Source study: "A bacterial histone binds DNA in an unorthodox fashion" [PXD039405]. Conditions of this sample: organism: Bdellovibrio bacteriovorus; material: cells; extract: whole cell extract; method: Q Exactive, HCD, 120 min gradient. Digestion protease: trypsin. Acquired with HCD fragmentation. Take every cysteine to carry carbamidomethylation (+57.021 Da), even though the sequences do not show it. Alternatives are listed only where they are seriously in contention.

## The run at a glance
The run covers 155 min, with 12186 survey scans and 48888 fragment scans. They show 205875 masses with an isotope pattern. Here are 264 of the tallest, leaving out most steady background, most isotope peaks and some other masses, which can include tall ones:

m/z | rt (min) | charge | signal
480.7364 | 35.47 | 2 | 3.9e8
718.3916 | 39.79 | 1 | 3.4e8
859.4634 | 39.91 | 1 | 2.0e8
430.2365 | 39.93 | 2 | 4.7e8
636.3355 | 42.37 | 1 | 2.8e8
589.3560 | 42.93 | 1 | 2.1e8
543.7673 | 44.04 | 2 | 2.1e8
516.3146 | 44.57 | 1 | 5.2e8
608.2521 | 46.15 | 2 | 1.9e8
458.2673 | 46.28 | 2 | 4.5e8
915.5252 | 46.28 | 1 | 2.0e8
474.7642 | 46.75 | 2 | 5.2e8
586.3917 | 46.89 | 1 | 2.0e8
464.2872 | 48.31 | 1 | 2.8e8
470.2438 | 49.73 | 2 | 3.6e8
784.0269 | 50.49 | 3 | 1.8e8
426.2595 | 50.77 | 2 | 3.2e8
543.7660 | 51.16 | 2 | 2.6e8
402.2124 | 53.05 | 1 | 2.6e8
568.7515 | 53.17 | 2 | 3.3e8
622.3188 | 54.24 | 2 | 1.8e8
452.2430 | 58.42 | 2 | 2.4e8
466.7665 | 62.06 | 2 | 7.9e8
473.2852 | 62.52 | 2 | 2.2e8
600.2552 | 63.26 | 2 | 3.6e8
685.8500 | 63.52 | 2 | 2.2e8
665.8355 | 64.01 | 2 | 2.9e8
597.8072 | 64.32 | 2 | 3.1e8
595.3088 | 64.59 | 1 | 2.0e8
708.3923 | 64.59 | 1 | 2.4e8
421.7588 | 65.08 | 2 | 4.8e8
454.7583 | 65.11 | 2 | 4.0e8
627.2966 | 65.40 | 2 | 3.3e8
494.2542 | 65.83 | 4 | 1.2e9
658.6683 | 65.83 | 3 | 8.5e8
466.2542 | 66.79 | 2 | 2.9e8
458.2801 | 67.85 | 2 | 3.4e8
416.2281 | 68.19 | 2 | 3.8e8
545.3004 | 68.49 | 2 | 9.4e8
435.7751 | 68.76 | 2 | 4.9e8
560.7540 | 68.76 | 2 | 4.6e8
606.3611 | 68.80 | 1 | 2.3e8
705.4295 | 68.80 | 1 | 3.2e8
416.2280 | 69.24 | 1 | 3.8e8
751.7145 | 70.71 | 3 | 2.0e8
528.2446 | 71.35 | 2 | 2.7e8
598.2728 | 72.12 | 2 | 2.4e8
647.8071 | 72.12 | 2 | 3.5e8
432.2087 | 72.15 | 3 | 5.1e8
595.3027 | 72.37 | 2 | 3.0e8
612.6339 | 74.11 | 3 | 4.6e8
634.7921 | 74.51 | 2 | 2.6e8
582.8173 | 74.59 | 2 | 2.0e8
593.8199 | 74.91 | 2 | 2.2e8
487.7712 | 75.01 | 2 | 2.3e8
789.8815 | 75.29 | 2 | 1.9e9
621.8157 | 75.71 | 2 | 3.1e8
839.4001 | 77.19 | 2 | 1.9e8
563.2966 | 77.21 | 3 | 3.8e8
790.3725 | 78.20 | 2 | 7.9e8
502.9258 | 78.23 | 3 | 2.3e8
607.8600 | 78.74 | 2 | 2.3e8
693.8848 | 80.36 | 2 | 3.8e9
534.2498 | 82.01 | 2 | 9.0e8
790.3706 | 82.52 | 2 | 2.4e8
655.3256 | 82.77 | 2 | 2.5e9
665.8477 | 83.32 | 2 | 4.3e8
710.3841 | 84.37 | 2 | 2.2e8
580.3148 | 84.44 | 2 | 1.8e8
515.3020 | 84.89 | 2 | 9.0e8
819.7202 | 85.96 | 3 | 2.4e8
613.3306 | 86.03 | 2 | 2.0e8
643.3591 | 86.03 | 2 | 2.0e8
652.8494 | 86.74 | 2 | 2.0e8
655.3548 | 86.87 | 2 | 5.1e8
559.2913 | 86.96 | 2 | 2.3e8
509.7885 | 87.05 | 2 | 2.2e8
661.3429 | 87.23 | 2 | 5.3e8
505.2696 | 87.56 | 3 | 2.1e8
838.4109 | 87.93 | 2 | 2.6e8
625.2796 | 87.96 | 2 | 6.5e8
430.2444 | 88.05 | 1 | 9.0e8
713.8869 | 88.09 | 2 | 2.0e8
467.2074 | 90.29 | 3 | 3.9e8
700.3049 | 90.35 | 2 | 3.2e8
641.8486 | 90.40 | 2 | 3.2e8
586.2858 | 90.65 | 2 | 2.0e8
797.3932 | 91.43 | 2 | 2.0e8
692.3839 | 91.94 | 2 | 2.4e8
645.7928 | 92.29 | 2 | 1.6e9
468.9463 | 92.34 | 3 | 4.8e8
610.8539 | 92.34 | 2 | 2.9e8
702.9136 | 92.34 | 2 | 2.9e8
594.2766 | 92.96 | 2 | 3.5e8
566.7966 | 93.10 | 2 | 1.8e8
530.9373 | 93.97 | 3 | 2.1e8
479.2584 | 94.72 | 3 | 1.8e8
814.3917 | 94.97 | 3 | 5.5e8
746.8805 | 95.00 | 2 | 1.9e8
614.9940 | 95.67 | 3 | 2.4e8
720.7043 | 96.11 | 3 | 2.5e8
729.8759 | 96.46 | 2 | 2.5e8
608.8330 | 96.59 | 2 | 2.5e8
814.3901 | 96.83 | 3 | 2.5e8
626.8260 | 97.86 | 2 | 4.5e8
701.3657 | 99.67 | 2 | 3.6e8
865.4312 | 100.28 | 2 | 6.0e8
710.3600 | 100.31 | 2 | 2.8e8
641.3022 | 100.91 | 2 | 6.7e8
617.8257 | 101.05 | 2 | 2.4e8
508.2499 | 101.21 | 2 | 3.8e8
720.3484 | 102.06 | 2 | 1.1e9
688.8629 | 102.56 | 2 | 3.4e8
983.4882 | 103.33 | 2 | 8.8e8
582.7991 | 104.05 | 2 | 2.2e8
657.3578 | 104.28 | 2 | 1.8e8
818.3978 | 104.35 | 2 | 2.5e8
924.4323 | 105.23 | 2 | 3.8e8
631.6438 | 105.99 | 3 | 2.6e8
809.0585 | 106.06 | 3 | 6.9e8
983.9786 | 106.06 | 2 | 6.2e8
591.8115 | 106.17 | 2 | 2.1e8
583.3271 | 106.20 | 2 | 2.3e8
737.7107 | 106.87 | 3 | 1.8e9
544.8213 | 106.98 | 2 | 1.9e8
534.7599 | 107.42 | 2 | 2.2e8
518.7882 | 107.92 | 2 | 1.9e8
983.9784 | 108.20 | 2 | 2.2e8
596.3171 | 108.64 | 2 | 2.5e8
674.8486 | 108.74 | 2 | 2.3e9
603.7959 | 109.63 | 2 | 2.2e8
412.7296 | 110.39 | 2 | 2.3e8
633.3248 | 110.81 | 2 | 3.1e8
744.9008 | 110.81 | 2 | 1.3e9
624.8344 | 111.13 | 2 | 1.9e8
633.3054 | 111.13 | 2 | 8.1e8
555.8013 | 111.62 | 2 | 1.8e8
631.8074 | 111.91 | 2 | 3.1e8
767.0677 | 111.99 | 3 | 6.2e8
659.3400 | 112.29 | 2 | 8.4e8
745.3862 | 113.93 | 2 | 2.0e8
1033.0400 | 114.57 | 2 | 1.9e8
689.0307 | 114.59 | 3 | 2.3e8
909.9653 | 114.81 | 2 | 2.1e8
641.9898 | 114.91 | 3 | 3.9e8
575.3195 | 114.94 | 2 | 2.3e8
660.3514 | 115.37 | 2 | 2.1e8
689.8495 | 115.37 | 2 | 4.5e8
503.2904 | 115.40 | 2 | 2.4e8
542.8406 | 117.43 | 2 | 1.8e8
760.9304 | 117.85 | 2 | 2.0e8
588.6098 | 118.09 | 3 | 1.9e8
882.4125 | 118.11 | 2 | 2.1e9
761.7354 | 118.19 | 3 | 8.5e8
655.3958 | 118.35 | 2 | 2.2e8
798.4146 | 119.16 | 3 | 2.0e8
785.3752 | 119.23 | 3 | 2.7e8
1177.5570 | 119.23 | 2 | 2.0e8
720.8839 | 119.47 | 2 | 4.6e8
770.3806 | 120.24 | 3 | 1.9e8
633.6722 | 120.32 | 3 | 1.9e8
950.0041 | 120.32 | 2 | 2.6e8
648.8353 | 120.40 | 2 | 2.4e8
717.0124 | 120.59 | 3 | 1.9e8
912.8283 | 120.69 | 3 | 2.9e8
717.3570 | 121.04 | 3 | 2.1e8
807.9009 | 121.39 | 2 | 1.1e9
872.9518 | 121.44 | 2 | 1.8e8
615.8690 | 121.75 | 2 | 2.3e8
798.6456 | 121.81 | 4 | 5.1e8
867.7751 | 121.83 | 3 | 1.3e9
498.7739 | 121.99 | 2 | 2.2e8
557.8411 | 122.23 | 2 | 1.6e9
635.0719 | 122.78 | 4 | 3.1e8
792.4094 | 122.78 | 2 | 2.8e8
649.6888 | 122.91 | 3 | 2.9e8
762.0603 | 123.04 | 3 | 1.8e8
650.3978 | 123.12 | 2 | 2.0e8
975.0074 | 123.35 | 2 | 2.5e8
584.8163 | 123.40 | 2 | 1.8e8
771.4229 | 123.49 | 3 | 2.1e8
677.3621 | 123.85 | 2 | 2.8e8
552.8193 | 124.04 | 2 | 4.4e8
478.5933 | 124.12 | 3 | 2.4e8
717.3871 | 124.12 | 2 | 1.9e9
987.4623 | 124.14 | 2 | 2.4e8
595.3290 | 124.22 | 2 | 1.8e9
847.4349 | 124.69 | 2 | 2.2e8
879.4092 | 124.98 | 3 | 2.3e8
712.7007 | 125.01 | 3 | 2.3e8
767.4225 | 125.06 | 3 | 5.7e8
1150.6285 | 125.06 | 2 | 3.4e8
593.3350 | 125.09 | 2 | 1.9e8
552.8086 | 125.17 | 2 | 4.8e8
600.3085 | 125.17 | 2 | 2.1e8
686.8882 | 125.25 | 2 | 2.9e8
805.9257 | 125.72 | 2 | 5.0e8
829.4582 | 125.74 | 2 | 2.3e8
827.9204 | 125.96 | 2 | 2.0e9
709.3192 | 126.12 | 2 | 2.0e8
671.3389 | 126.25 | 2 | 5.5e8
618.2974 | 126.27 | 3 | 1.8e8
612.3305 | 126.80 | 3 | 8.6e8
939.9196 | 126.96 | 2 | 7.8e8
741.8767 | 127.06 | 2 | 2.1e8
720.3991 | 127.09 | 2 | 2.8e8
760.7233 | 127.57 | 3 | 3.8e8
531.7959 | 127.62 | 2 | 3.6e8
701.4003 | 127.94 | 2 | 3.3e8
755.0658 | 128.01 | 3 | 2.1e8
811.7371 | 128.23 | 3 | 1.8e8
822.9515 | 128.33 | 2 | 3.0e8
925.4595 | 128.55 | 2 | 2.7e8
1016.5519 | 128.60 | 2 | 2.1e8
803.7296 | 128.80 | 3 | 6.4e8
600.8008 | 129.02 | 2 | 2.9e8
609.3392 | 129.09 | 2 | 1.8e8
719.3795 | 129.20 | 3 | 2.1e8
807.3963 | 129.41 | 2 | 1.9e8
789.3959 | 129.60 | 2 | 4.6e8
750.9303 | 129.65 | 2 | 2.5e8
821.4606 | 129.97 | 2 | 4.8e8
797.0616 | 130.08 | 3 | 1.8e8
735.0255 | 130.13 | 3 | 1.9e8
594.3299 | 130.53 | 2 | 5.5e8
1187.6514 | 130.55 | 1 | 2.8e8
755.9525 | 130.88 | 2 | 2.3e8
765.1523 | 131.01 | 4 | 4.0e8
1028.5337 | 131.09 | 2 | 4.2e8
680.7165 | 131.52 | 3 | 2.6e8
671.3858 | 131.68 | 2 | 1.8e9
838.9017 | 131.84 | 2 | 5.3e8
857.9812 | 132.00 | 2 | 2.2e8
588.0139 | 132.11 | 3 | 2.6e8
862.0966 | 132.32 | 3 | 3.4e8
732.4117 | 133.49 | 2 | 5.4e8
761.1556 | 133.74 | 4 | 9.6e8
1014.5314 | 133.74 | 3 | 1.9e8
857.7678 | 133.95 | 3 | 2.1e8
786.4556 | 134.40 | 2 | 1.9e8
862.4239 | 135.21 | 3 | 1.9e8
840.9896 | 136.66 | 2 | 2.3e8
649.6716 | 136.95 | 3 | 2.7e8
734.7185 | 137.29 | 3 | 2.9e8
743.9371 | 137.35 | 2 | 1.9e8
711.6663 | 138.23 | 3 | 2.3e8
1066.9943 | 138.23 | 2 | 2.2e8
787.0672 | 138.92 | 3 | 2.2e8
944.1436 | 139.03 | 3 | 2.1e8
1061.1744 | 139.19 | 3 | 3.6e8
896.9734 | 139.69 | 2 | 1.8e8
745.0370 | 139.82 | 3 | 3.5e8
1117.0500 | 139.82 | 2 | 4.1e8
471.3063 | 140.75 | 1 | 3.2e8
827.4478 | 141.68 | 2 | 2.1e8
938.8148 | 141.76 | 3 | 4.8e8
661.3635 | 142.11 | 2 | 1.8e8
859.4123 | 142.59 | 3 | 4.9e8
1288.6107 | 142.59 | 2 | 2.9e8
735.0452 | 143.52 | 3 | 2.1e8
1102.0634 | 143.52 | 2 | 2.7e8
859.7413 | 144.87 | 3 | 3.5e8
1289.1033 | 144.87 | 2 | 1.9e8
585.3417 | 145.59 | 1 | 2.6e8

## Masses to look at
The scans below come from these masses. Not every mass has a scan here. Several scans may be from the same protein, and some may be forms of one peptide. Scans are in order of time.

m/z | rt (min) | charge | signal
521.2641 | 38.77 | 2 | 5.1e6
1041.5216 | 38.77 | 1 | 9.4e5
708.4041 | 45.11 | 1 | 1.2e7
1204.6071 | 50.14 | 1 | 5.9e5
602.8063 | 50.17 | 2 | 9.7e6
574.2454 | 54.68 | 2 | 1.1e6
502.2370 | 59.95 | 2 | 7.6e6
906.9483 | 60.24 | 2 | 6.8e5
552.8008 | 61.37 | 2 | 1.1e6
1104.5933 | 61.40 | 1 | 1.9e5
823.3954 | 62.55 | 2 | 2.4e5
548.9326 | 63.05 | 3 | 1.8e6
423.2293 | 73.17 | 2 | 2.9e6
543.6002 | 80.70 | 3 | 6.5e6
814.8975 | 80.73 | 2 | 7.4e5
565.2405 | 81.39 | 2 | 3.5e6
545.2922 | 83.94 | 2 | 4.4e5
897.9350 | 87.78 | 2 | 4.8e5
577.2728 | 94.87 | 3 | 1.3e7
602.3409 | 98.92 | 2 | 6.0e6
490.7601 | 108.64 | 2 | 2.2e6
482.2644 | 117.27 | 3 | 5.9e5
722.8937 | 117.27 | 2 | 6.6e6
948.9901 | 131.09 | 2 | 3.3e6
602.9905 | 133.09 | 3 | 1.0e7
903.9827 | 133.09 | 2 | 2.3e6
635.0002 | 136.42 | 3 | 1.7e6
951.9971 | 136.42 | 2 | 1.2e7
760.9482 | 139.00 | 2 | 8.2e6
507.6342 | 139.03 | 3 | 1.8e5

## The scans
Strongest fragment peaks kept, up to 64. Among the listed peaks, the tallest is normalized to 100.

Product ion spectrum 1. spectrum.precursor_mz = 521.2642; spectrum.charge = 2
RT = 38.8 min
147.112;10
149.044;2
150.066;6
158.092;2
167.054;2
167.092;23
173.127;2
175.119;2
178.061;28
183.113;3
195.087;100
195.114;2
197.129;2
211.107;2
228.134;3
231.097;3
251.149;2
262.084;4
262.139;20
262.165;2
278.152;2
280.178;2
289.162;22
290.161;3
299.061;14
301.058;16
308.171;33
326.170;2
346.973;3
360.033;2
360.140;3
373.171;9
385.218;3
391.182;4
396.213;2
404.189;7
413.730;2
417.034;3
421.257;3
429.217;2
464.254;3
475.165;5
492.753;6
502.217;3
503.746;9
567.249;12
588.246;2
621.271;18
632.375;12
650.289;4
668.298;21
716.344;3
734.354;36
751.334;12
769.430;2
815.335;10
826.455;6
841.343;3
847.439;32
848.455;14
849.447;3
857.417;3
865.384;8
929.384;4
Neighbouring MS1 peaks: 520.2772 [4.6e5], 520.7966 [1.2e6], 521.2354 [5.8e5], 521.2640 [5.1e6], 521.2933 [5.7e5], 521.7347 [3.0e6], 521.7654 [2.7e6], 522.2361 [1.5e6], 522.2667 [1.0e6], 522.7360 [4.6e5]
Leading candidate: GHILTEEDK
Probability: 0.99
Source protein: Coproporphyrinogen-III oxidase (hemN, Q6MHT5)
What each peak is: 147.112 -> y1; 167.092 -> a2; 195.087 -> b2; 231.097 -> TE internal; 251.149 -> HI internal; 262.139 -> y2; 280.178 -> a3; 290.161 -> b3-H2O; 308.171 -> b3; 360.140 -> TEE internal; 373.171 -> y3-H2O; 391.182 -> y3; 421.257 -> b4; 475.165 -> TEED internal; 492.753 -> y8++; 502.217 -> y4-H2O; 621.271 -> y5; 716.344 -> y6-H2O; 734.354 -> y6; 847.439 -> y7
Apparently also in the isolation window: INM[Oxidation]TYDNR (2+), giving 175.119 -> y1; 228.134 -> b2; 289.162 -> y2; 404.189 -> y3; 567.249 -> y4; 668.298 -> y5; 815.335 -> y6

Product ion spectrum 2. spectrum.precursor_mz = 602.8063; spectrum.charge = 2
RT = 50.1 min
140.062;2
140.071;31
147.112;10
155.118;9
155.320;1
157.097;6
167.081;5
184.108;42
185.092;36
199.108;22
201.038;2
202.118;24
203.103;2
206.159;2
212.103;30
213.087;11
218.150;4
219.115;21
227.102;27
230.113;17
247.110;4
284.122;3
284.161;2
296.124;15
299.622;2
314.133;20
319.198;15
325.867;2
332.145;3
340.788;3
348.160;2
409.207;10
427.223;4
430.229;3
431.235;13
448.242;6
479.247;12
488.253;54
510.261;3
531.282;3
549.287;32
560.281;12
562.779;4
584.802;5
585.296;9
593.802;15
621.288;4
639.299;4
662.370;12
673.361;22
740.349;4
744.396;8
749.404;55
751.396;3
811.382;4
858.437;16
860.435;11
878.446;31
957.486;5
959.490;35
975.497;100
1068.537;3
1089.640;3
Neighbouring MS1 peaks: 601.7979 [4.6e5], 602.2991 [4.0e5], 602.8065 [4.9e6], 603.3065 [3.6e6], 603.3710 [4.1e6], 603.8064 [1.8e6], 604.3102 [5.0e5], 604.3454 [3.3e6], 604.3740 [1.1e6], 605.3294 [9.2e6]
Leading candidate: QTPESITETAK
Probability: 0.99
Source protein: Coproporphyrinogen-III oxidase (hemN, Q6MHT5)
What each peak is: 147.112 -> y1; 199.108 -> TP internal; 202.118 -> a2; 212.103 -> b2-H2O; 213.087 -> b2-NH3; 218.150 -> y2; 227.102 -> PE internal; 230.113 -> b2; 296.124 -> PES-H2O internal; 314.133 -> PES internal; 319.198 -> y3; 332.145 -> TET internal; 430.229 -> y4-H2O; 448.242 -> y4; 479.247 -> y9-H2O++; 488.253 -> y9++; 531.282 -> y5-H2O; 549.287 -> y5; 593.802 -> precursor-H2O++; 639.299 -> b6-NH3; 662.370 -> y6; 740.349 -> b7-NH3; 749.404 -> y7; 860.435 -> y8-H2O; 878.446 -> y8; 957.486 -> y9-H2O; 975.497 -> y9
Apparently also in the isolation window: M[Oxidation]VTNAIEGAQR (2+), giving 247.110 -> b2; 348.160 -> b3; 431.235 -> y4; 560.281 -> y5; 673.361 -> y6; 744.396 -> y7; 858.437 -> y8; 959.490 -> y9

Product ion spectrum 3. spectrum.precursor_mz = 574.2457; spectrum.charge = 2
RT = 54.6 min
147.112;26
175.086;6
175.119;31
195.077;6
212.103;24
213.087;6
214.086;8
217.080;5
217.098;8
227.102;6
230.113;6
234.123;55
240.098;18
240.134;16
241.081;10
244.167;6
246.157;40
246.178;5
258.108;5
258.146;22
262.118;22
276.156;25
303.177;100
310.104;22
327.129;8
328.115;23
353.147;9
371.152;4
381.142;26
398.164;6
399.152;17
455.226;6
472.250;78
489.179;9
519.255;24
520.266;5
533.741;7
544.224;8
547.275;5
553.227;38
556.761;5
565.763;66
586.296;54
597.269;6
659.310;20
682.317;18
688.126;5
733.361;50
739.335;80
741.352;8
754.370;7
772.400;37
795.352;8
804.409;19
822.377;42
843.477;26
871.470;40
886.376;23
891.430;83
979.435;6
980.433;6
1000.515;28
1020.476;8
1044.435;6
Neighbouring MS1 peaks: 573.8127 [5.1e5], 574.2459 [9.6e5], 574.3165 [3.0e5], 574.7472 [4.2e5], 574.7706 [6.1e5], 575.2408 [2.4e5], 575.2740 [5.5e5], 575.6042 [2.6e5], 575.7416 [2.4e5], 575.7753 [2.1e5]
Leading candidate: NFM[Oxidation]GYTDQR
Probability: 0.99
Source protein: Coproporphyrinogen-III oxidase (hemN, Q6MHT5)
What each peak is: 175.119 -> y1; 234.123 -> a2; 262.118 -> b2; 303.177 -> y2; 519.255 -> y4; 682.317 -> y5; 739.335 -> y6; 822.377 -> y7-CH4SO; 886.376 -> y7

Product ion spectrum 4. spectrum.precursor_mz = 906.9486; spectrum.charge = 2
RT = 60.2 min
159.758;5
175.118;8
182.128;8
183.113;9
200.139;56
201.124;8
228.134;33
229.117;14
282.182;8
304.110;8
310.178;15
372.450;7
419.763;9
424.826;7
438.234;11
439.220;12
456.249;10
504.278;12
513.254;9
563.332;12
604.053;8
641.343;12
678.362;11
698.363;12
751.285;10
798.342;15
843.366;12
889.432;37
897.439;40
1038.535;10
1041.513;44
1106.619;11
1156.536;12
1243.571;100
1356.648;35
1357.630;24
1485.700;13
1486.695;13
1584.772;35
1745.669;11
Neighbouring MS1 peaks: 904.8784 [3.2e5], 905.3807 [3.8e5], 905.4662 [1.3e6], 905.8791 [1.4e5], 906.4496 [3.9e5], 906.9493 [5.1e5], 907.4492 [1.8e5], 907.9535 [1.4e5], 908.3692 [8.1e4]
Leading candidate: QVVELSDTNQGHEISR selected as M+1
Probability: 0.99
Source protein: Mechanosensitive ion channel MscS domain-containing protein (Bd2063, Q6MLE8)
What each peak is: 175.118 -> y1; 183.113 -> LS-H2O internal; 200.139 -> a2; 201.124 -> LS internal; 228.134 -> b2; 229.117 -> VE internal; 310.178 -> b3-NH3; 438.234 -> b4-H2O; 439.220 -> b4-NH3; 456.249 -> b4; 504.278 -> y4; 641.343 -> y5; 698.363 -> y6; 897.439 -> precursor-H2O++; 1041.513 -> y9; 1156.536 -> y10; 1243.571 -> y11; 1356.648 -> y12; 1485.700 -> y13; 1486.695 -> y13 iso1; 1584.772 -> y14

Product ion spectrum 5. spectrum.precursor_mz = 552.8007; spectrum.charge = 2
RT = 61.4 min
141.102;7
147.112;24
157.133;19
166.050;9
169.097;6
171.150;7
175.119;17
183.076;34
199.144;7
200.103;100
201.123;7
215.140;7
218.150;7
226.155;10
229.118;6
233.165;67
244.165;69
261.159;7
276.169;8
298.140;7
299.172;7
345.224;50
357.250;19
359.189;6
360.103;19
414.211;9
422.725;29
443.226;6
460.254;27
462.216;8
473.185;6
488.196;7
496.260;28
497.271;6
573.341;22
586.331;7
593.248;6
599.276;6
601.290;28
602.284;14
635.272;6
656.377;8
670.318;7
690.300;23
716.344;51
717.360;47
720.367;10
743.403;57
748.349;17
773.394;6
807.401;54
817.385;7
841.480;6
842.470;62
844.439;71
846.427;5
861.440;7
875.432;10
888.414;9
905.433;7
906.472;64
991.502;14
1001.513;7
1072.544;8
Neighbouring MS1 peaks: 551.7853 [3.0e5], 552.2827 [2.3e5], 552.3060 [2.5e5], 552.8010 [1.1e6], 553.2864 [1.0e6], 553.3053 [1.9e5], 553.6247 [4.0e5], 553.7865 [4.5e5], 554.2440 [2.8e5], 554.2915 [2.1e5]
Leading candidate: LFKDEDLPK
Probability: 0.99
Source protein: Coproporphyrinogen-III oxidase (hemN, Q6MHT5)
What each peak is: 147.112 -> y1; 226.155 -> y2-H2O; 233.165 -> a2; 244.165 -> y2; 261.159 -> b2; 357.250 -> y3; 360.103 -> DED internal; 414.211 -> y7-NH3++; 422.725 -> y7++; 473.185 -> DEDL internal; 488.196 -> KDED internal; 496.260 -> y8++; 716.344 -> y6; 748.349 -> b6; 844.439 -> y7; 861.440 -> b7; 991.502 -> y8

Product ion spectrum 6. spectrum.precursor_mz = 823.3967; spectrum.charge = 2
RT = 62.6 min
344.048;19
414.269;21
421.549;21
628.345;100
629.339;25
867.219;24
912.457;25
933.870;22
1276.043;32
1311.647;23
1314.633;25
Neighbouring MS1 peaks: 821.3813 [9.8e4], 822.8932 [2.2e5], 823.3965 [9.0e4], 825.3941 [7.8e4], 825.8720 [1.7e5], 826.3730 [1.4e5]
Leading candidate: VSM[Oxidation]GVQDFHPEVQR selected as M+1
Probability: 0.60
Source protein: Coproporphyrinogen-III oxidase (hemN, Q6MHT5), if the peptide is right
What each peak is: 628.345 -> y5; 912.457 -> y7; 1311.647 -> y11

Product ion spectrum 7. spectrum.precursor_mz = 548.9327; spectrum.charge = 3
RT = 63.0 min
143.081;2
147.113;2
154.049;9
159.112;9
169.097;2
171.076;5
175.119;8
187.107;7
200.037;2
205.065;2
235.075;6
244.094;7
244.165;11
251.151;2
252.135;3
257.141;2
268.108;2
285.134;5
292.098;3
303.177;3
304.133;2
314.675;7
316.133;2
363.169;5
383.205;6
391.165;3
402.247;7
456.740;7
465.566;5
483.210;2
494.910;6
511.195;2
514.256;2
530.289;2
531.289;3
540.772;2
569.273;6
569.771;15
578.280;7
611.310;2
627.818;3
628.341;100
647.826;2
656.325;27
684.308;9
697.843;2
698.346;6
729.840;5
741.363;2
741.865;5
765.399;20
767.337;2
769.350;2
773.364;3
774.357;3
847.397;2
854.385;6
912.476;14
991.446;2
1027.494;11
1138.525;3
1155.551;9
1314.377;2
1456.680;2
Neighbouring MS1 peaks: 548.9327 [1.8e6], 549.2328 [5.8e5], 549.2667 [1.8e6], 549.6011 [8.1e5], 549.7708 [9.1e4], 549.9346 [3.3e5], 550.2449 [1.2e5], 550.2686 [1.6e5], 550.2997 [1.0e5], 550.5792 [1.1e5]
Leading candidate: VSM[Oxidation]GVQDFHPEVQR
Probability: 0.99
Source protein: Coproporphyrinogen-III oxidase (hemN, Q6MHT5)
What each peak is: 159.112 -> a2; 169.097 -> b2-H2O; 175.119 -> y1; 187.107 -> b2; 205.065 -> M[Oxidation]G internal; 235.075 -> SM[Oxidation] internal; 244.094 -> QD internal; 257.141 -> y4-H2O++; 285.134 -> FH internal; 292.098 -> SM[Oxidation]G internal; 303.177 -> y2; 304.133 -> M[Oxidation]GV internal; 314.675 -> y5++; 316.133 -> b3-H2O; 363.169 -> a4; 383.205 -> y6++; 391.165 -> b4; 402.247 -> y3; 456.740 -> y7++; 514.256 -> y8++; 531.289 -> y4; 569.273 -> y9-H2O++; 569.771 -> y9-NH3++; 578.280 -> y9++; 611.310 -> y5-NH3; 627.818 -> y10++; 628.341 -> y5; 656.325 -> y11++; 697.843 -> y12-CH4SO++; 729.840 -> y12++; 741.363 -> y13-CH4SO++; 765.399 -> y6; 773.364 -> y13++; 912.476 -> y7; 1027.494 -> y8; 1138.525 -> y9-NH3; 1155.551 -> y9

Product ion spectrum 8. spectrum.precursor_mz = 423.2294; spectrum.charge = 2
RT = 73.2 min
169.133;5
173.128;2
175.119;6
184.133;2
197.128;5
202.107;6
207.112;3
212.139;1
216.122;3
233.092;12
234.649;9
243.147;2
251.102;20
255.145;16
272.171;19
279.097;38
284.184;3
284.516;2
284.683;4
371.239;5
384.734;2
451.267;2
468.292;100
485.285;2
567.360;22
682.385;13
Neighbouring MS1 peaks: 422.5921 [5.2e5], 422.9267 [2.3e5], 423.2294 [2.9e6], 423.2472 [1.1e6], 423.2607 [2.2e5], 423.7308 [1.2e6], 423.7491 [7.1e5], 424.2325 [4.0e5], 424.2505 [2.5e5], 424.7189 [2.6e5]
Leading candidate: YDVPVPR
Probability: 0.99
Source protein: Coproporphyrinogen-III oxidase (hemN, Q6MHT5)
What each peak is: 169.133 -> VP-CO internal; 175.119 -> y1; 197.128 -> VP internal; 234.649 -> y4++; 251.102 -> a2; 255.145 -> y2-NH3; 272.171 -> y2; 279.097 -> b2; 284.184 -> y5++; 371.239 -> y3; 451.267 -> y4-NH3; 468.292 -> y4; 567.360 -> y5; 682.385 -> y6

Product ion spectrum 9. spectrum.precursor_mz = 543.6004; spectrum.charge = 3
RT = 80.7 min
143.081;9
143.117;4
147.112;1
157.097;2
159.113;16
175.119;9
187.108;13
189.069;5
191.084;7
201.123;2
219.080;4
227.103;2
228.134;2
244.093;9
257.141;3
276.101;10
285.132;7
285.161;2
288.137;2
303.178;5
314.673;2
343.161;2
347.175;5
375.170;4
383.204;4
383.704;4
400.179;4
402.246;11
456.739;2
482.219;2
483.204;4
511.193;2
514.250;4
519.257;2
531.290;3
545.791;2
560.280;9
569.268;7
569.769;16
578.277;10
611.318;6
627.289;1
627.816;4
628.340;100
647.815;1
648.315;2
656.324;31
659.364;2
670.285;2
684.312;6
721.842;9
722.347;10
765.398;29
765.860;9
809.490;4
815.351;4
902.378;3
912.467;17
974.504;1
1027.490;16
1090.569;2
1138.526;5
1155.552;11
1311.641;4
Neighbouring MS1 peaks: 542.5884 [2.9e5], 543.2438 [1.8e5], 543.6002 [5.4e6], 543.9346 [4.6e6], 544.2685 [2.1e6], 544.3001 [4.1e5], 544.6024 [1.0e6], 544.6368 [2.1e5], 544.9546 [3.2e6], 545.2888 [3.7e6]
Compared with scan 7, the neutral mass is about 16.00 Da lighter. Shared peaks include scan 7's y7, y7++, y8, y8++, y9, y9++, y10++ and y11++. Shifted by that mass, divided by the ion's charge: scan 7's b4 to 375.170, y12++ to 721.842.
Leading candidate: VSMGVQDFHPEVQR
Probability: 0.99
Source protein: Coproporphyrinogen-III oxidase (hemN, Q6MHT5)
What each peak is: 157.097 -> GV internal; 159.113 -> a2; 175.119 -> y1; 187.108 -> b2; 189.069 -> MG internal; 191.084 -> SM-CO internal; 219.080 -> SM internal; 227.103 -> PE internal; 228.134 -> VQ internal; 244.093 -> QD internal; 257.141 -> y4-H2O++; 276.101 -> SMG internal; 285.132 -> FH internal; 288.137 -> MGV internal; 303.178 -> y2; 314.673 -> y5++; 343.161 -> VQD internal; 347.175 -> a4; 375.170 -> b4; 383.204 -> y6++; 400.179 -> GVQD internal; 402.246 -> y3; 456.739 -> y7++; 514.250 -> y8++; 531.290 -> y4; 569.268 -> y9-H2O++; 569.769 -> y9-NH3++; 578.277 -> y9++; 611.318 -> y5-NH3; 627.816 -> y10++; 628.340 -> y5; 647.815 -> y11-NH3++; 648.315 -> y11-NH3++ iso1; 656.324 -> y11++; 721.842 -> y12++; 722.347 -> y12++ iso1; 765.398 -> y6; 912.467 -> y7; 1027.490 -> y8; 1138.526 -> y9-NH3; 1155.552 -> y9; 1311.641 -> y11

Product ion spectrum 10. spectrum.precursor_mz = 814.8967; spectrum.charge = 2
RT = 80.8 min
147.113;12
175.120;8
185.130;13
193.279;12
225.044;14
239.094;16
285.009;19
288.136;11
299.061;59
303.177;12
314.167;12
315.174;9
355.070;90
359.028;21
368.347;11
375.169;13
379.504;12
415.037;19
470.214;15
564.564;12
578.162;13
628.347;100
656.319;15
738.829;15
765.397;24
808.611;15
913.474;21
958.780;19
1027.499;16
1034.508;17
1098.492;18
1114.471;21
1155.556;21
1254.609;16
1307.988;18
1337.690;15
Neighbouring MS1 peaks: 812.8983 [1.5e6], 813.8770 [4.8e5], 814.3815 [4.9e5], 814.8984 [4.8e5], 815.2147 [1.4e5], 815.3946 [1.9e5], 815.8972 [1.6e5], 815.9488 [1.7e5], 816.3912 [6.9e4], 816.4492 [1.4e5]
Same neutral mass as scan 9, in a different charge state and at about the same time. Shared peaks include that scan's b4, y1, y2, y5, y6, y8, y9 and y11++.
Leading candidate: VSMGVQDFHPEVQR
Probability: 0.99
Source protein: Coproporphyrinogen-III oxidase (hemN, Q6MHT5)
What each peak is: 175.120 -> y1; 288.136 -> MGV internal; 303.177 -> y2; 375.169 -> b4; 628.347 -> y5; 656.319 -> y11++; 765.397 -> y6; 1027.499 -> y8; 1098.492 -> b10; 1155.556 -> y9; 1254.609 -> y10

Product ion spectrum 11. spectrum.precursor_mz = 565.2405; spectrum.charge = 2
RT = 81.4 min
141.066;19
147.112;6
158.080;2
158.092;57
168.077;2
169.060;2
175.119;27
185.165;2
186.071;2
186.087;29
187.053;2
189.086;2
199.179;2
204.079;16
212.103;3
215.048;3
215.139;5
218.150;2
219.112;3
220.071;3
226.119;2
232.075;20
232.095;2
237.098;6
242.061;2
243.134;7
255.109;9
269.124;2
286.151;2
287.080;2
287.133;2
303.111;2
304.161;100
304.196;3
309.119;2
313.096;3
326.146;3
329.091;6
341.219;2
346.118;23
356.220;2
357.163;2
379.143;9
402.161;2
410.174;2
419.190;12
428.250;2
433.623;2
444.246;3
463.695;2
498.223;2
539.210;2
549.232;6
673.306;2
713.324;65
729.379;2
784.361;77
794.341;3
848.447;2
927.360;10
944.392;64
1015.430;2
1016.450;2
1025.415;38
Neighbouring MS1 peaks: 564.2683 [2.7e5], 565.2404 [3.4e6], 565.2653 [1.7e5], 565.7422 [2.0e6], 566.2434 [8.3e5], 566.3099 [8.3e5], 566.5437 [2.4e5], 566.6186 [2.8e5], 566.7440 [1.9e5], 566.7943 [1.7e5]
Leading candidate: NACAFFDER
Probability: 0.99
Source protein: Coproporphyrinogen-III oxidase (hemN, Q6MHT5)
What each peak is: 158.092 -> a2; 168.077 -> b2-H2O; 169.060 -> b2-NH3; 175.119 -> y1; 186.087 -> b2; 204.079 -> AC-CO internal; 219.112 -> AF internal; 232.075 -> AC internal; 286.151 -> y2-H2O; 287.133 -> y2-NH3; 303.111 -> ACA internal; 304.161 -> y2; 329.091 -> b3-NH3; 346.118 -> b3; 357.163 -> y5++; 379.143 -> CAF internal; 402.161 -> y3-NH3; 419.190 -> y3; 463.695 -> y7-H2O++; 539.210 -> FFDE internal; 549.232 -> y4-NH3; 713.324 -> y5; 784.361 -> y6; 927.360 -> y7-NH3; 944.392 -> y7; 1015.430 -> y8

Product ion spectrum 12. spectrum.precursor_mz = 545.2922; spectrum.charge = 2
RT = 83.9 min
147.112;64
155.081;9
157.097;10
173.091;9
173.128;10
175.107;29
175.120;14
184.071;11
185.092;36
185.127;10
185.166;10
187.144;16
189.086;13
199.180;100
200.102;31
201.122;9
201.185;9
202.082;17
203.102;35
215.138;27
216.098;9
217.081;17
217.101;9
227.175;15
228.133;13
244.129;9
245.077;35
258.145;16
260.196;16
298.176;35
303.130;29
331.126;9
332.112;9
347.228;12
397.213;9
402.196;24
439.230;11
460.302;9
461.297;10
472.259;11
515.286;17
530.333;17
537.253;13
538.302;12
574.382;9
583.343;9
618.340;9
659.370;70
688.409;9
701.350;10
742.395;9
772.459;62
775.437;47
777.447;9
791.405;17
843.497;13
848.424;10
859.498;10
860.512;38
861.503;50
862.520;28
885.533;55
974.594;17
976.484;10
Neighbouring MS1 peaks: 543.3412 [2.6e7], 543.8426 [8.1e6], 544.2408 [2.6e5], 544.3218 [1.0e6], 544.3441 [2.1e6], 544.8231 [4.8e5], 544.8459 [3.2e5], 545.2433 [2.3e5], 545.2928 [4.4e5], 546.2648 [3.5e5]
Leading candidate: STNVLGEELK
Probability: 0.70
Source protein: Sec-independent protein translocase protein (AZI87_06810, A0A162GTR0), if the peptide is right
What each peak is: 147.112 -> y1; 189.086 -> b2; 260.196 -> y2; 303.130 -> b3; 402.196 -> b4; 515.286 -> b5; 701.350 -> b7

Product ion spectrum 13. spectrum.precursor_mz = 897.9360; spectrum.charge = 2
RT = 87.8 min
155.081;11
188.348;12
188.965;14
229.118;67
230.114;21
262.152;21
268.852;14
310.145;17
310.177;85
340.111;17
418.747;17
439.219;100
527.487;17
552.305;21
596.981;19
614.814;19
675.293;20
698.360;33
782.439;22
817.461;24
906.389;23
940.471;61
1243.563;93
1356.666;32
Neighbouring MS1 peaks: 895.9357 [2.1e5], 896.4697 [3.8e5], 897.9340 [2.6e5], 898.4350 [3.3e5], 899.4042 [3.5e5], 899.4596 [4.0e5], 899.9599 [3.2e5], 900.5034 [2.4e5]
Leading candidate: [Gln->pyro-Glu]-QVVELSDTNQGHEISR
Probability: 0.90
Source protein: Mechanosensitive ion channel MscS domain-containing protein (Bd2063, Q6MLE8)
What each peak is: 229.118 -> VE internal; 262.152 -> y2; 310.177 -> b3; 439.219 -> b4; 552.305 -> b5; 698.360 -> y6; 940.471 -> y8; 1243.563 -> y11; 1356.666 -> y12

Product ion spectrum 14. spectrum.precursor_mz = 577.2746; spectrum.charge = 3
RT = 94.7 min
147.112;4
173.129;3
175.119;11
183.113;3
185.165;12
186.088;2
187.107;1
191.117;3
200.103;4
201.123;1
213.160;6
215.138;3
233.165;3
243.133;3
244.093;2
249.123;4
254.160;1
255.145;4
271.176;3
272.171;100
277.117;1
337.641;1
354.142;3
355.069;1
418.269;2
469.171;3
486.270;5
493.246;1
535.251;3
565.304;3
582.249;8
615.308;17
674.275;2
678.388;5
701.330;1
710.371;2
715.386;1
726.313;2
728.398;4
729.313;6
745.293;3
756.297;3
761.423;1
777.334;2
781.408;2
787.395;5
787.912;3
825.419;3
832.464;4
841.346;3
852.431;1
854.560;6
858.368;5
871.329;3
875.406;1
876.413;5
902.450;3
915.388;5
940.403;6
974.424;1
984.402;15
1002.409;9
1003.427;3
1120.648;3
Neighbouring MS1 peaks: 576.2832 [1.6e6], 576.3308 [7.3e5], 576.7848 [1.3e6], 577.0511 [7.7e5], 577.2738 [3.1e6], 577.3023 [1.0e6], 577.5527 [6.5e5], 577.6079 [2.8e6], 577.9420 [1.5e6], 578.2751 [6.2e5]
Leading candidate: IDTHDFEGSIEVDPR
Probability: 0.99
Source protein: Coproporphyrinogen-III oxidase (hemN, Q6MHT5)
What each peak is: 175.119 -> y1; 201.123 -> a2; 215.138 -> IE-CO internal; 243.133 -> IE internal; 249.123 -> FE-CO internal; 254.160 -> y2-H2O; 255.145 -> y2-NH3; 272.171 -> y2; 277.117 -> FE internal; 354.142 -> DTH internal; 469.171 -> DTHD internal; 486.270 -> y4; 582.249 -> b5; 615.308 -> y5; 710.371 -> y6-H2O; 728.398 -> y6; 729.313 -> b6; 858.368 -> b7; 915.388 -> b8; 974.424 -> a9; 984.402 -> b9-H2O; 1002.409 -> b9

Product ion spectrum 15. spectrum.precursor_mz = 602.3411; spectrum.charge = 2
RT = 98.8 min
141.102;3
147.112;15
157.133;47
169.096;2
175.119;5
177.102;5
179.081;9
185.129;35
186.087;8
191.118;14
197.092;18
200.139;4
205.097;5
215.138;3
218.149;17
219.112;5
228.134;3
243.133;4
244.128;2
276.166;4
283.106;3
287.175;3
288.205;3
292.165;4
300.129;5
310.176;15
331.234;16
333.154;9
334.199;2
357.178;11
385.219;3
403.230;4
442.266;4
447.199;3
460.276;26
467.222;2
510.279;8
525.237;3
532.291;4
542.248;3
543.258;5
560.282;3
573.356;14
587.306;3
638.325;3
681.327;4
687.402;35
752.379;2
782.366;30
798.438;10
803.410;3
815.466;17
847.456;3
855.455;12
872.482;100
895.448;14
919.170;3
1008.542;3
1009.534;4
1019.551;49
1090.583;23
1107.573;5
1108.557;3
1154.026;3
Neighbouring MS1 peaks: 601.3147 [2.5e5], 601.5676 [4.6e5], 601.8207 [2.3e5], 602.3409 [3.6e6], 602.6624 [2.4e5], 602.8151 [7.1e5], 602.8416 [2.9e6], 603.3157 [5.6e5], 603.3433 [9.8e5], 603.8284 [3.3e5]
Leading candidate: LAFGQNIELAK
Probability: 0.99
Source protein: Mechanosensitive ion channel MscS domain-containing protein (Bd2063, Q6MLE8)
What each peak is: 147.112 -> y1; 157.133 -> a2; 177.102 -> FG-CO internal; 185.129 -> b2; 186.087 -> GQ internal; 191.118 -> AF-CO internal; 200.139 -> y2-H2O; 205.097 -> FG internal; 215.138 -> IE-CO internal; 218.149 -> y2; 219.112 -> AF internal; 228.134 -> NI internal; 243.133 -> IE internal; 300.129 -> GQN internal; 331.234 -> y3; 333.154 -> FGQ internal; 357.178 -> NIE internal; 442.266 -> y4-H2O; 447.199 -> FGQN internal; 460.276 -> y4; 510.279 -> y9++; 573.356 -> y5; 687.402 -> y6; 798.438 -> y7-NH3; 815.466 -> y7; 855.455 -> y8-NH3; 872.482 -> y8; 1019.551 -> y9; 1090.583 -> y10

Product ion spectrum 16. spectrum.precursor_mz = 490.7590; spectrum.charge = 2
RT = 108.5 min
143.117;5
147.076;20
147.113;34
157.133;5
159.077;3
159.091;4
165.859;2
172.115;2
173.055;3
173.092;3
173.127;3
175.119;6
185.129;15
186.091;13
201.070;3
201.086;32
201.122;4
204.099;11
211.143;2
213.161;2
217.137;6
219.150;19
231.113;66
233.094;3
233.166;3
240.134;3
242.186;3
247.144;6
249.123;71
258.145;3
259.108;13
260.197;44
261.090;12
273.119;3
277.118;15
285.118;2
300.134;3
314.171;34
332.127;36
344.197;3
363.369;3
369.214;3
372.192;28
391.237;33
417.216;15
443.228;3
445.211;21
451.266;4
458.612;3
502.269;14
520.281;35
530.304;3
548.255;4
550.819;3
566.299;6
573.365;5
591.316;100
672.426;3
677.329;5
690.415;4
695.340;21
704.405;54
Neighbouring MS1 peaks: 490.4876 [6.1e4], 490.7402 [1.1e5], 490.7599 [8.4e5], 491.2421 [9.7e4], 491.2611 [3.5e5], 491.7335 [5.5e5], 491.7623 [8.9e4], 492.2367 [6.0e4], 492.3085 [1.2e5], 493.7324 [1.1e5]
Leading candidate: EFLAEMIK
Probability: 0.99
Source protein: Coproporphyrinogen-III oxidase (hemN, Q6MHT5)
What each peak is: 147.113 -> y1; 157.133 -> LA-CO internal; 173.092 -> AE-CO internal; 185.129 -> LA internal; 201.086 -> AE internal; 233.094 -> EM-CO internal; 242.186 -> y2-H2O; 249.123 -> a2; 259.108 -> b2-H2O; 260.197 -> y2; 261.090 -> EM internal; 277.118 -> b2; 314.171 -> LAE internal; 332.127 -> AEM internal; 372.192 -> b3-H2O; 391.237 -> y3; 443.228 -> b4-H2O; 445.211 -> LAEM internal; 502.269 -> y4-H2O; 520.281 -> y4; 591.316 -> y5; 704.405 -> y6

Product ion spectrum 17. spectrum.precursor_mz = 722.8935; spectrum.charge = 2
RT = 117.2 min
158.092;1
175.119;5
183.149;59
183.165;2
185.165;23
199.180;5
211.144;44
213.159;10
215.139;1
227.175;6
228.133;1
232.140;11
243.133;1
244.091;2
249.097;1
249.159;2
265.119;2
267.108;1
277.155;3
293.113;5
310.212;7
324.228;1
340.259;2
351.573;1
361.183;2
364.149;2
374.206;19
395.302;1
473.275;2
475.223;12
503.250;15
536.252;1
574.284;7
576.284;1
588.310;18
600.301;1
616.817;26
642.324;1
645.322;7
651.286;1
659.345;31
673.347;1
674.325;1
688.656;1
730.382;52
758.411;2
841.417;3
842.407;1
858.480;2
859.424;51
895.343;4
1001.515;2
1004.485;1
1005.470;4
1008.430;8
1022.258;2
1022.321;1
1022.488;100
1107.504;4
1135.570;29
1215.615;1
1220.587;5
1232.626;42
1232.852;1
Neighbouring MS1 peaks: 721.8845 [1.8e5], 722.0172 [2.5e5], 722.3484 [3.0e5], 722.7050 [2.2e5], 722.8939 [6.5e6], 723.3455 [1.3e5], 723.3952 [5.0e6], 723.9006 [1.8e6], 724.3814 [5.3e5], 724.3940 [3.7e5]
Leading candidate: VLPLYEAALNEGR
Probability: 0.99
Source protein: Coproporphyrinogen-III oxidase (hemN, Q6MHT5)
What each peak is: 158.092 -> y1-NH3; 175.119 -> y1; 183.149 -> LP-CO internal; 185.165 -> a2; 211.144 -> LP internal; 213.159 -> b2; 228.133 -> LN internal; 232.140 -> y2; 244.091 -> NE internal; 249.159 -> LY-CO internal; 265.119 -> YE-CO internal; 277.155 -> LY internal; 293.113 -> YE internal; 310.212 -> b3; 324.228 -> LPL internal; 361.183 -> y3; 364.149 -> YEA internal; 374.206 -> PLY internal; 475.223 -> y4; 503.250 -> PLYE internal; 574.284 -> PLYEA internal; 588.310 -> y5; 616.817 -> y11++; 642.324 -> y6-NH3; 645.322 -> PLYEAA internal; 659.345 -> y6; 730.382 -> y7; 841.417 -> y8-H2O; 842.407 -> y8-NH3; 859.424 -> y8; 1004.485 -> y9-H2O; 1005.470 -> y9-NH3; 1022.488 -> y9; 1135.570 -> y10; 1232.626 -> y11
Apparently also in the isolation window: IILVIEDDETMR (2+), giving 227.175 -> b2; 340.259 -> b3; 536.252 -> y4; 895.343 -> y7; 1008.430 -> y8; 1107.504 -> y9; 1220.587 -> y10

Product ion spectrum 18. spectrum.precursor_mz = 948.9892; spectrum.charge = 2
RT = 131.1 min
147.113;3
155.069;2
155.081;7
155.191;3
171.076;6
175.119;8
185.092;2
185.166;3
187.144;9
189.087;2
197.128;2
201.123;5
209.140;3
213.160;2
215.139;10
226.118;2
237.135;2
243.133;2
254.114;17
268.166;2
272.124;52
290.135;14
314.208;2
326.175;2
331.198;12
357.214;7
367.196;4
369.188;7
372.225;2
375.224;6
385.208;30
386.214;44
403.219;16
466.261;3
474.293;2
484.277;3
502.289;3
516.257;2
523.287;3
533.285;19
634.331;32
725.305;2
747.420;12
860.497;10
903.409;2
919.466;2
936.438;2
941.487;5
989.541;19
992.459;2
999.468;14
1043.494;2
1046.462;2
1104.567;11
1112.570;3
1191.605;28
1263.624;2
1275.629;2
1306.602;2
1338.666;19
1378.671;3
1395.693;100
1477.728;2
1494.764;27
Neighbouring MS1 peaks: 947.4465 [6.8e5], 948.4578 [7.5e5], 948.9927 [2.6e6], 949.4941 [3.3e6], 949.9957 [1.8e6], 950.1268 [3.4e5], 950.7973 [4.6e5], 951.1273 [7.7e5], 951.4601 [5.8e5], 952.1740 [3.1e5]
Leading candidate: STTLVGFSDELITFPNR
Probability: 0.99
Source protein: Mechanosensitive ion channel MscS domain-containing protein (Bd2063, Q6MLE8)
What each peak is: 171.076 -> b2-H2O; 175.119 -> y1; 185.166 -> LV-CO internal; 187.144 -> TL-CO internal; 189.087 -> b2; 197.128 -> TL-H2O internal; 213.160 -> LV internal; 215.139 -> TL internal; 243.133 -> EL internal; 272.124 -> b3-H2O; 290.135 -> b3; 314.208 -> TLV internal; 369.188 -> y3-NH3; 375.224 -> a4; 385.208 -> b4-H2O; 386.214 -> y3; 403.219 -> b4; 474.293 -> a5; 484.277 -> b5-H2O; 502.289 -> b5; 516.257 -> y4-NH3; 533.285 -> y4; 634.331 -> y5; 747.420 -> y6; 860.497 -> y7; 989.541 -> y8; 1104.567 -> y9; 1191.605 -> y10; 1338.666 -> y11; 1378.671 -> y12-NH3; 1395.693 -> y12; 1477.728 -> y13-NH3; 1494.764 -> y13

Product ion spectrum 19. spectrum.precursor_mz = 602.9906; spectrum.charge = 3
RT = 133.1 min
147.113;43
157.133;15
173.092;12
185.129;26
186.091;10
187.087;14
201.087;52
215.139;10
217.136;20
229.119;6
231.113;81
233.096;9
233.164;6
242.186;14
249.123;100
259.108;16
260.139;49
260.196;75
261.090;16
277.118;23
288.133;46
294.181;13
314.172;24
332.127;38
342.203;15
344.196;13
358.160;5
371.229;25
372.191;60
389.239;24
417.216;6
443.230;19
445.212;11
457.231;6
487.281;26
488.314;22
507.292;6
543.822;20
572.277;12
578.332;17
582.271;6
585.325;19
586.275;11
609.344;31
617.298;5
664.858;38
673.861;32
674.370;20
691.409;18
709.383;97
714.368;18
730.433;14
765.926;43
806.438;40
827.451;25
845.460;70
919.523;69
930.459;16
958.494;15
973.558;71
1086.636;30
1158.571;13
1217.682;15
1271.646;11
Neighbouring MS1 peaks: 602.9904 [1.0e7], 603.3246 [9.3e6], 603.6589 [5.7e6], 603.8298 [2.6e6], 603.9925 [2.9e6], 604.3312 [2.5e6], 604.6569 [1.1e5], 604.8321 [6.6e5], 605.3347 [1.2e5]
Compared with scan 16, the neutral mass is about 826.45 Da heavier. The peaks in common include that scan's b2, y1 and y2. Shifted by that mass: that scan's y3 to 1217.682 (y10 here).
Leading candidate: EFLAEMIKDELVEIK
Probability: 0.99
Source protein: Coproporphyrinogen-III oxidase (hemN, Q6MHT5)
What each peak is: 147.113 -> y1; 157.133 -> LA-CO internal; 173.092 -> AE-CO internal; 185.129 -> LA internal; 201.087 -> AE internal; 229.119 -> VE internal; 233.096 -> EM-CO internal; 242.186 -> y2-H2O; 249.123 -> a2; 259.108 -> b2-H2O; 260.196 -> y2; 261.090 -> EM internal; 277.118 -> b2; 314.172 -> LAE internal; 332.127 -> AEM internal; 342.203 -> ELV internal; 358.160 -> DEL internal; 371.229 -> y3-H2O; 372.191 -> b3-H2O; 389.239 -> y3; 443.230 -> b4-H2O; 445.212 -> LAEM internal; 457.231 -> DELV internal; 487.281 -> y8++; 543.822 -> y9++; 609.344 -> y10++; 664.858 -> y11-H2O++; 673.861 -> y11++; 709.383 -> y12++; 730.433 -> y6; 765.926 -> y13++; 827.451 -> y7-H2O; 845.460 -> y7; 973.558 -> y8; 1086.636 -> y9; 1217.682 -> y10
Apparently also in the isolation window: TWLDLAGGVFK (2+), giving 288.133 -> b2; 294.181 -> y2; 507.292 -> y5; 578.332 -> y6; 691.409 -> y7; 806.438 -> y8; 919.523 -> y9

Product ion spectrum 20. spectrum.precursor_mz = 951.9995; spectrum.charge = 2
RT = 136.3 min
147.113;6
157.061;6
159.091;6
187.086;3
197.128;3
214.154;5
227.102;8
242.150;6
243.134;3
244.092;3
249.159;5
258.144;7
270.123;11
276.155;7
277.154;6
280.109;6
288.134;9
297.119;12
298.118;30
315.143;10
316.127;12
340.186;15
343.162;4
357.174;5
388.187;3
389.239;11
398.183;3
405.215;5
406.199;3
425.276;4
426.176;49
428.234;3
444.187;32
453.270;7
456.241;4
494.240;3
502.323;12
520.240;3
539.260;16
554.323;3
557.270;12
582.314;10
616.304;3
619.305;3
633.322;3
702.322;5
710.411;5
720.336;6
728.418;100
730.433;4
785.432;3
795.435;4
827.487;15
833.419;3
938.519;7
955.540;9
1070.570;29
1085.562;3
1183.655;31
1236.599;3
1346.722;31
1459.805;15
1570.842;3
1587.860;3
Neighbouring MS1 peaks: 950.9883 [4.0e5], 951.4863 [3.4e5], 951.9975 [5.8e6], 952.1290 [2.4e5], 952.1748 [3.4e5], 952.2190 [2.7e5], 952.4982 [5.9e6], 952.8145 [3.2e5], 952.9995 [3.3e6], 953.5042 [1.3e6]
Leading candidate: EWQLYLDQVPELLEK
Probability: 0.99
Source protein: Coproporphyrinogen-III oxidase (hemN, Q6MHT5)
What each peak is: 147.113 -> y1; 159.091 -> W immonium; 197.128 -> VP internal; 214.154 -> QL-CO internal; 227.102 -> PE internal; 242.150 -> QL internal; 243.134 -> EL internal; 244.092 -> DQ internal; 249.159 -> LY-CO internal; 258.144 -> y2-H2O; 276.155 -> y2; 277.154 -> LY internal; 288.134 -> a2; 298.118 -> b2-H2O; 315.143 -> WQ internal; 316.127 -> b2; 340.186 -> PEL internal; 343.162 -> DQV internal; 357.174 -> LDQ internal; 389.239 -> y3; 405.215 -> QLY internal; 426.176 -> b3-H2O; 444.187 -> b3; 453.270 -> PELL internal; 502.323 -> y4; 520.240 -> YLDQ internal; 539.260 -> b4-H2O; 557.270 -> b4; 582.314 -> PELLE internal; 702.322 -> b5-H2O; 710.411 -> y6-H2O; 720.336 -> b5; 728.418 -> y6; 785.432 -> y13-H2O++; 827.487 -> y7; 833.419 -> b6; 938.519 -> y8-NH3; 955.540 -> y8; 1070.570 -> y9; 1183.655 -> y10; 1346.722 -> y11; 1459.805 -> y12; 1570.842 -> y13-NH3; 1587.860 -> y13

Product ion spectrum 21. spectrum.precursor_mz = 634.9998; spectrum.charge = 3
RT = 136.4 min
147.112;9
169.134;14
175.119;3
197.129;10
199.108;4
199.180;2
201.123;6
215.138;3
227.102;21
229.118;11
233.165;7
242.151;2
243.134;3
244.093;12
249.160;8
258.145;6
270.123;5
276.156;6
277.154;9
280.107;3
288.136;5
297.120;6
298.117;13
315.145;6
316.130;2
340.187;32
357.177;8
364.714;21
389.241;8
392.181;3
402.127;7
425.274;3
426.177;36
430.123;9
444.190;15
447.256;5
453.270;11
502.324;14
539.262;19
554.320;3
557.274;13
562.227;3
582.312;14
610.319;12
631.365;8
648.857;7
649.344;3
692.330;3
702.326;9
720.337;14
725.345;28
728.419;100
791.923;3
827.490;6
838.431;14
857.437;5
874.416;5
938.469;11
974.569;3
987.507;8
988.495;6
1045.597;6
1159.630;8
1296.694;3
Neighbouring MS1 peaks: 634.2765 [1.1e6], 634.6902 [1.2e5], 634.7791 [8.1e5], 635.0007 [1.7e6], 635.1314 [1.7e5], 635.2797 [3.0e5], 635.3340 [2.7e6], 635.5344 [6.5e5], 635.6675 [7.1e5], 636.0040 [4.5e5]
Same neutral mass as scan 20, at another charge and at about the same time. Shared peaks include that scan's b4, b5, y1, y2, y3, y4, y6 and y7.
Leading candidate: EWQLYLDQVPELLEK
Probability: 0.99
Source protein: Coproporphyrinogen-III oxidase (hemN, Q6MHT5)
What each peak is: 147.112 -> y1; 169.134 -> VP-CO internal; 197.129 -> VP internal; 199.108 -> PE-CO internal; 201.123 -> LD-CO internal; 215.138 -> EL-CO internal; 227.102 -> PE internal; 229.118 -> LD internal; 242.151 -> QL internal; 243.134 -> EL internal; 244.093 -> DQ internal; 249.160 -> LY-CO internal; 258.145 -> y2-H2O; 276.156 -> y2; 277.154 -> LY internal; 288.136 -> a2; 298.117 -> b2-H2O; 315.145 -> WQ internal; 316.130 -> b2; 340.187 -> PEL internal; 357.177 -> LDQ internal; 364.714 -> y6++; 389.241 -> y3; 392.181 -> YLD internal; 426.177 -> b3-H2O; 444.190 -> b3; 453.270 -> PELL internal; 502.324 -> y4; 539.262 -> b4-H2O; 557.274 -> b4; 582.312 -> PELLE internal; 631.365 -> y5; 702.326 -> b5-H2O; 720.337 -> b5; 728.419 -> y6; 827.490 -> y7

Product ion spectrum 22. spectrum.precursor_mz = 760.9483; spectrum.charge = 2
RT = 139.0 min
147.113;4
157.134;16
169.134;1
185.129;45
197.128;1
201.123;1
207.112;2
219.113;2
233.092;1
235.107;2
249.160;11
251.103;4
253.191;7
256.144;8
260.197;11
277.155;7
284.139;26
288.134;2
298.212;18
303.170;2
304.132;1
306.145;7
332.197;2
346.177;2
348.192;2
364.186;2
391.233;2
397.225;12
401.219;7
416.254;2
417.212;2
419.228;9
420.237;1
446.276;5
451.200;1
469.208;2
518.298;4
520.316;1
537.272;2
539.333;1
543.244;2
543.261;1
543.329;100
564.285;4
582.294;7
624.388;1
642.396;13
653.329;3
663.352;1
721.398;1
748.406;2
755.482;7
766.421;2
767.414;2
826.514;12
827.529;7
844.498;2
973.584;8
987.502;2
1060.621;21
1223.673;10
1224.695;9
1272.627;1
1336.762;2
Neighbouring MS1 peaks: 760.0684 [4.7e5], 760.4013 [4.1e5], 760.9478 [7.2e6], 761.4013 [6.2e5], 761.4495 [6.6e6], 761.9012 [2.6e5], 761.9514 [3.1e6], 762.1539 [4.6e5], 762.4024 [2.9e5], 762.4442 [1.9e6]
Leading candidate: IALYSFALVPWIK
Probability: 0.99
Source protein: Coproporphyrinogen-III oxidase (hemN, Q6MHT5)
What each peak is: 147.113 -> y1; 157.134 -> a2; 169.134 -> VP-CO internal; 185.129 -> b2; 197.128 -> VP internal; 207.112 -> SF-CO internal; 219.113 -> FA internal; 233.092 -> YS-H2O internal; 235.107 -> SF internal; 249.160 -> LY-CO internal; 251.103 -> YS internal; 256.144 -> PW-CO internal; 260.197 -> y2; 277.155 -> LY internal; 284.139 -> PW internal; 288.134 -> SFA-H2O internal; 298.212 -> b3; 306.145 -> SFA internal; 332.197 -> FAL internal; 346.177 -> LYS-H2O internal; 348.192 -> ALY internal; 364.186 -> LYS internal; 397.225 -> PWI internal; 419.228 -> SFAL internal; 446.276 -> y3; 469.208 -> YSFA internal; 543.329 -> y4; 642.396 -> y5; 748.406 -> b7-H2O; 755.482 -> y6; 766.421 -> b7; 826.514 -> y7; 973.584 -> y8; 1060.621 -> y9; 1223.673 -> y10; 1336.762 -> y11

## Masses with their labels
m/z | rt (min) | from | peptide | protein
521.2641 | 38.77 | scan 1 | GHILTEEDK | hemN
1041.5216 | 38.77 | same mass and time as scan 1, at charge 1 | GHILTEEDK | hemN
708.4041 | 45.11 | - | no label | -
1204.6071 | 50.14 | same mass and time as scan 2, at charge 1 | QTPESITETAK | hemN
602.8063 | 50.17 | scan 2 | QTPESITETAK | hemN
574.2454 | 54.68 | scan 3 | NFM[Oxidation]GYTDQR | hemN
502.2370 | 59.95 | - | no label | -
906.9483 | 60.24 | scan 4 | QVVELSDTNQGHEISR selected as M+1 | Mechanosensitive ion channel MscS domain-containing protein (Q6MLE8)
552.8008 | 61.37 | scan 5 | LFKDEDLPK | hemN
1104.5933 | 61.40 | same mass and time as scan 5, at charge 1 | LFKDEDLPK | hemN
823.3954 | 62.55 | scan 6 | VSM[Oxidation]GVQDFHPEVQR selected as M+1 (uncertain) | hemN, if the peptide is right
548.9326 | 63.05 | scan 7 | VSM[Oxidation]GVQDFHPEVQR | hemN
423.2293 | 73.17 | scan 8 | YDVPVPR | hemN
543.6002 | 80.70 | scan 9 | VSMGVQDFHPEVQR | hemN
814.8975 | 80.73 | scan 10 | VSMGVQDFHPEVQR | hemN
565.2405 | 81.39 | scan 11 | NACAFFDER | hemN
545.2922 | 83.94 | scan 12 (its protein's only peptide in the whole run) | STNVLGEELK (uncertain) | Sec-independent protein translocase protein (A0A162GTR0), if the peptide is right (rests on one peptide)
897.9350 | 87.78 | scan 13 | [Gln->pyro-Glu]-QVVELSDTNQGHEISR | Mechanosensitive ion channel MscS domain-containing protein (Q6MLE8)
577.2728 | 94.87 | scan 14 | IDTHDFEGSIEVDPR | hemN
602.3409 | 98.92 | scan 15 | LAFGQNIELAK | Mechanosensitive ion channel MscS domain-containing protein (Q6MLE8)
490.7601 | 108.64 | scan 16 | EFLAEMIK | hemN
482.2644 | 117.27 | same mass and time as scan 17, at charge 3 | VLPLYEAALNEGR | hemN
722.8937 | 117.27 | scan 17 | VLPLYEAALNEGR | hemN
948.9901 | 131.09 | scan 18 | STTLVGFSDELITFPNR | Mechanosensitive ion channel MscS domain-containing protein (Q6MLE8)
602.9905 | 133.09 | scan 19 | EFLAEMIKDELVEIK | hemN
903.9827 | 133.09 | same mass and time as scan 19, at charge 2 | EFLAEMIKDELVEIK | hemN
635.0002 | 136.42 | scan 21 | EWQLYLDQVPELLEK | hemN
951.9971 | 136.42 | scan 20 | EWQLYLDQVPELLEK | hemN
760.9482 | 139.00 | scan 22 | IALYSFALVPWIK | hemN
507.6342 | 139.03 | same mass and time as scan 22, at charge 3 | IALYSFALVPWIK | hemN

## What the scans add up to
- Scans 1, 2, 3, 5, 7, 8, 9, 10, 11, 14, 16, 17, 19, 20, 21 and 22: 13 peptides of Coproporphyrinogen-III oxidase (hemN, Q6MHT5). These scans cover residues 9-15, 88-102, 135-149, 167-180, 217-227, 237-249, 254-262, 309-317, 342-354, 360-368, 396-410 and 426-434 of its 449 residues. Scan 6 may belong here too.
- Scans 4, 13, 15 and 18: 3 peptides of Mechanosensitive ion channel MscS domain-containing protein (Bd2063, Q6MLE8). These scans cover residues 215-231, 256-266 and 336-351 of its 351 residues.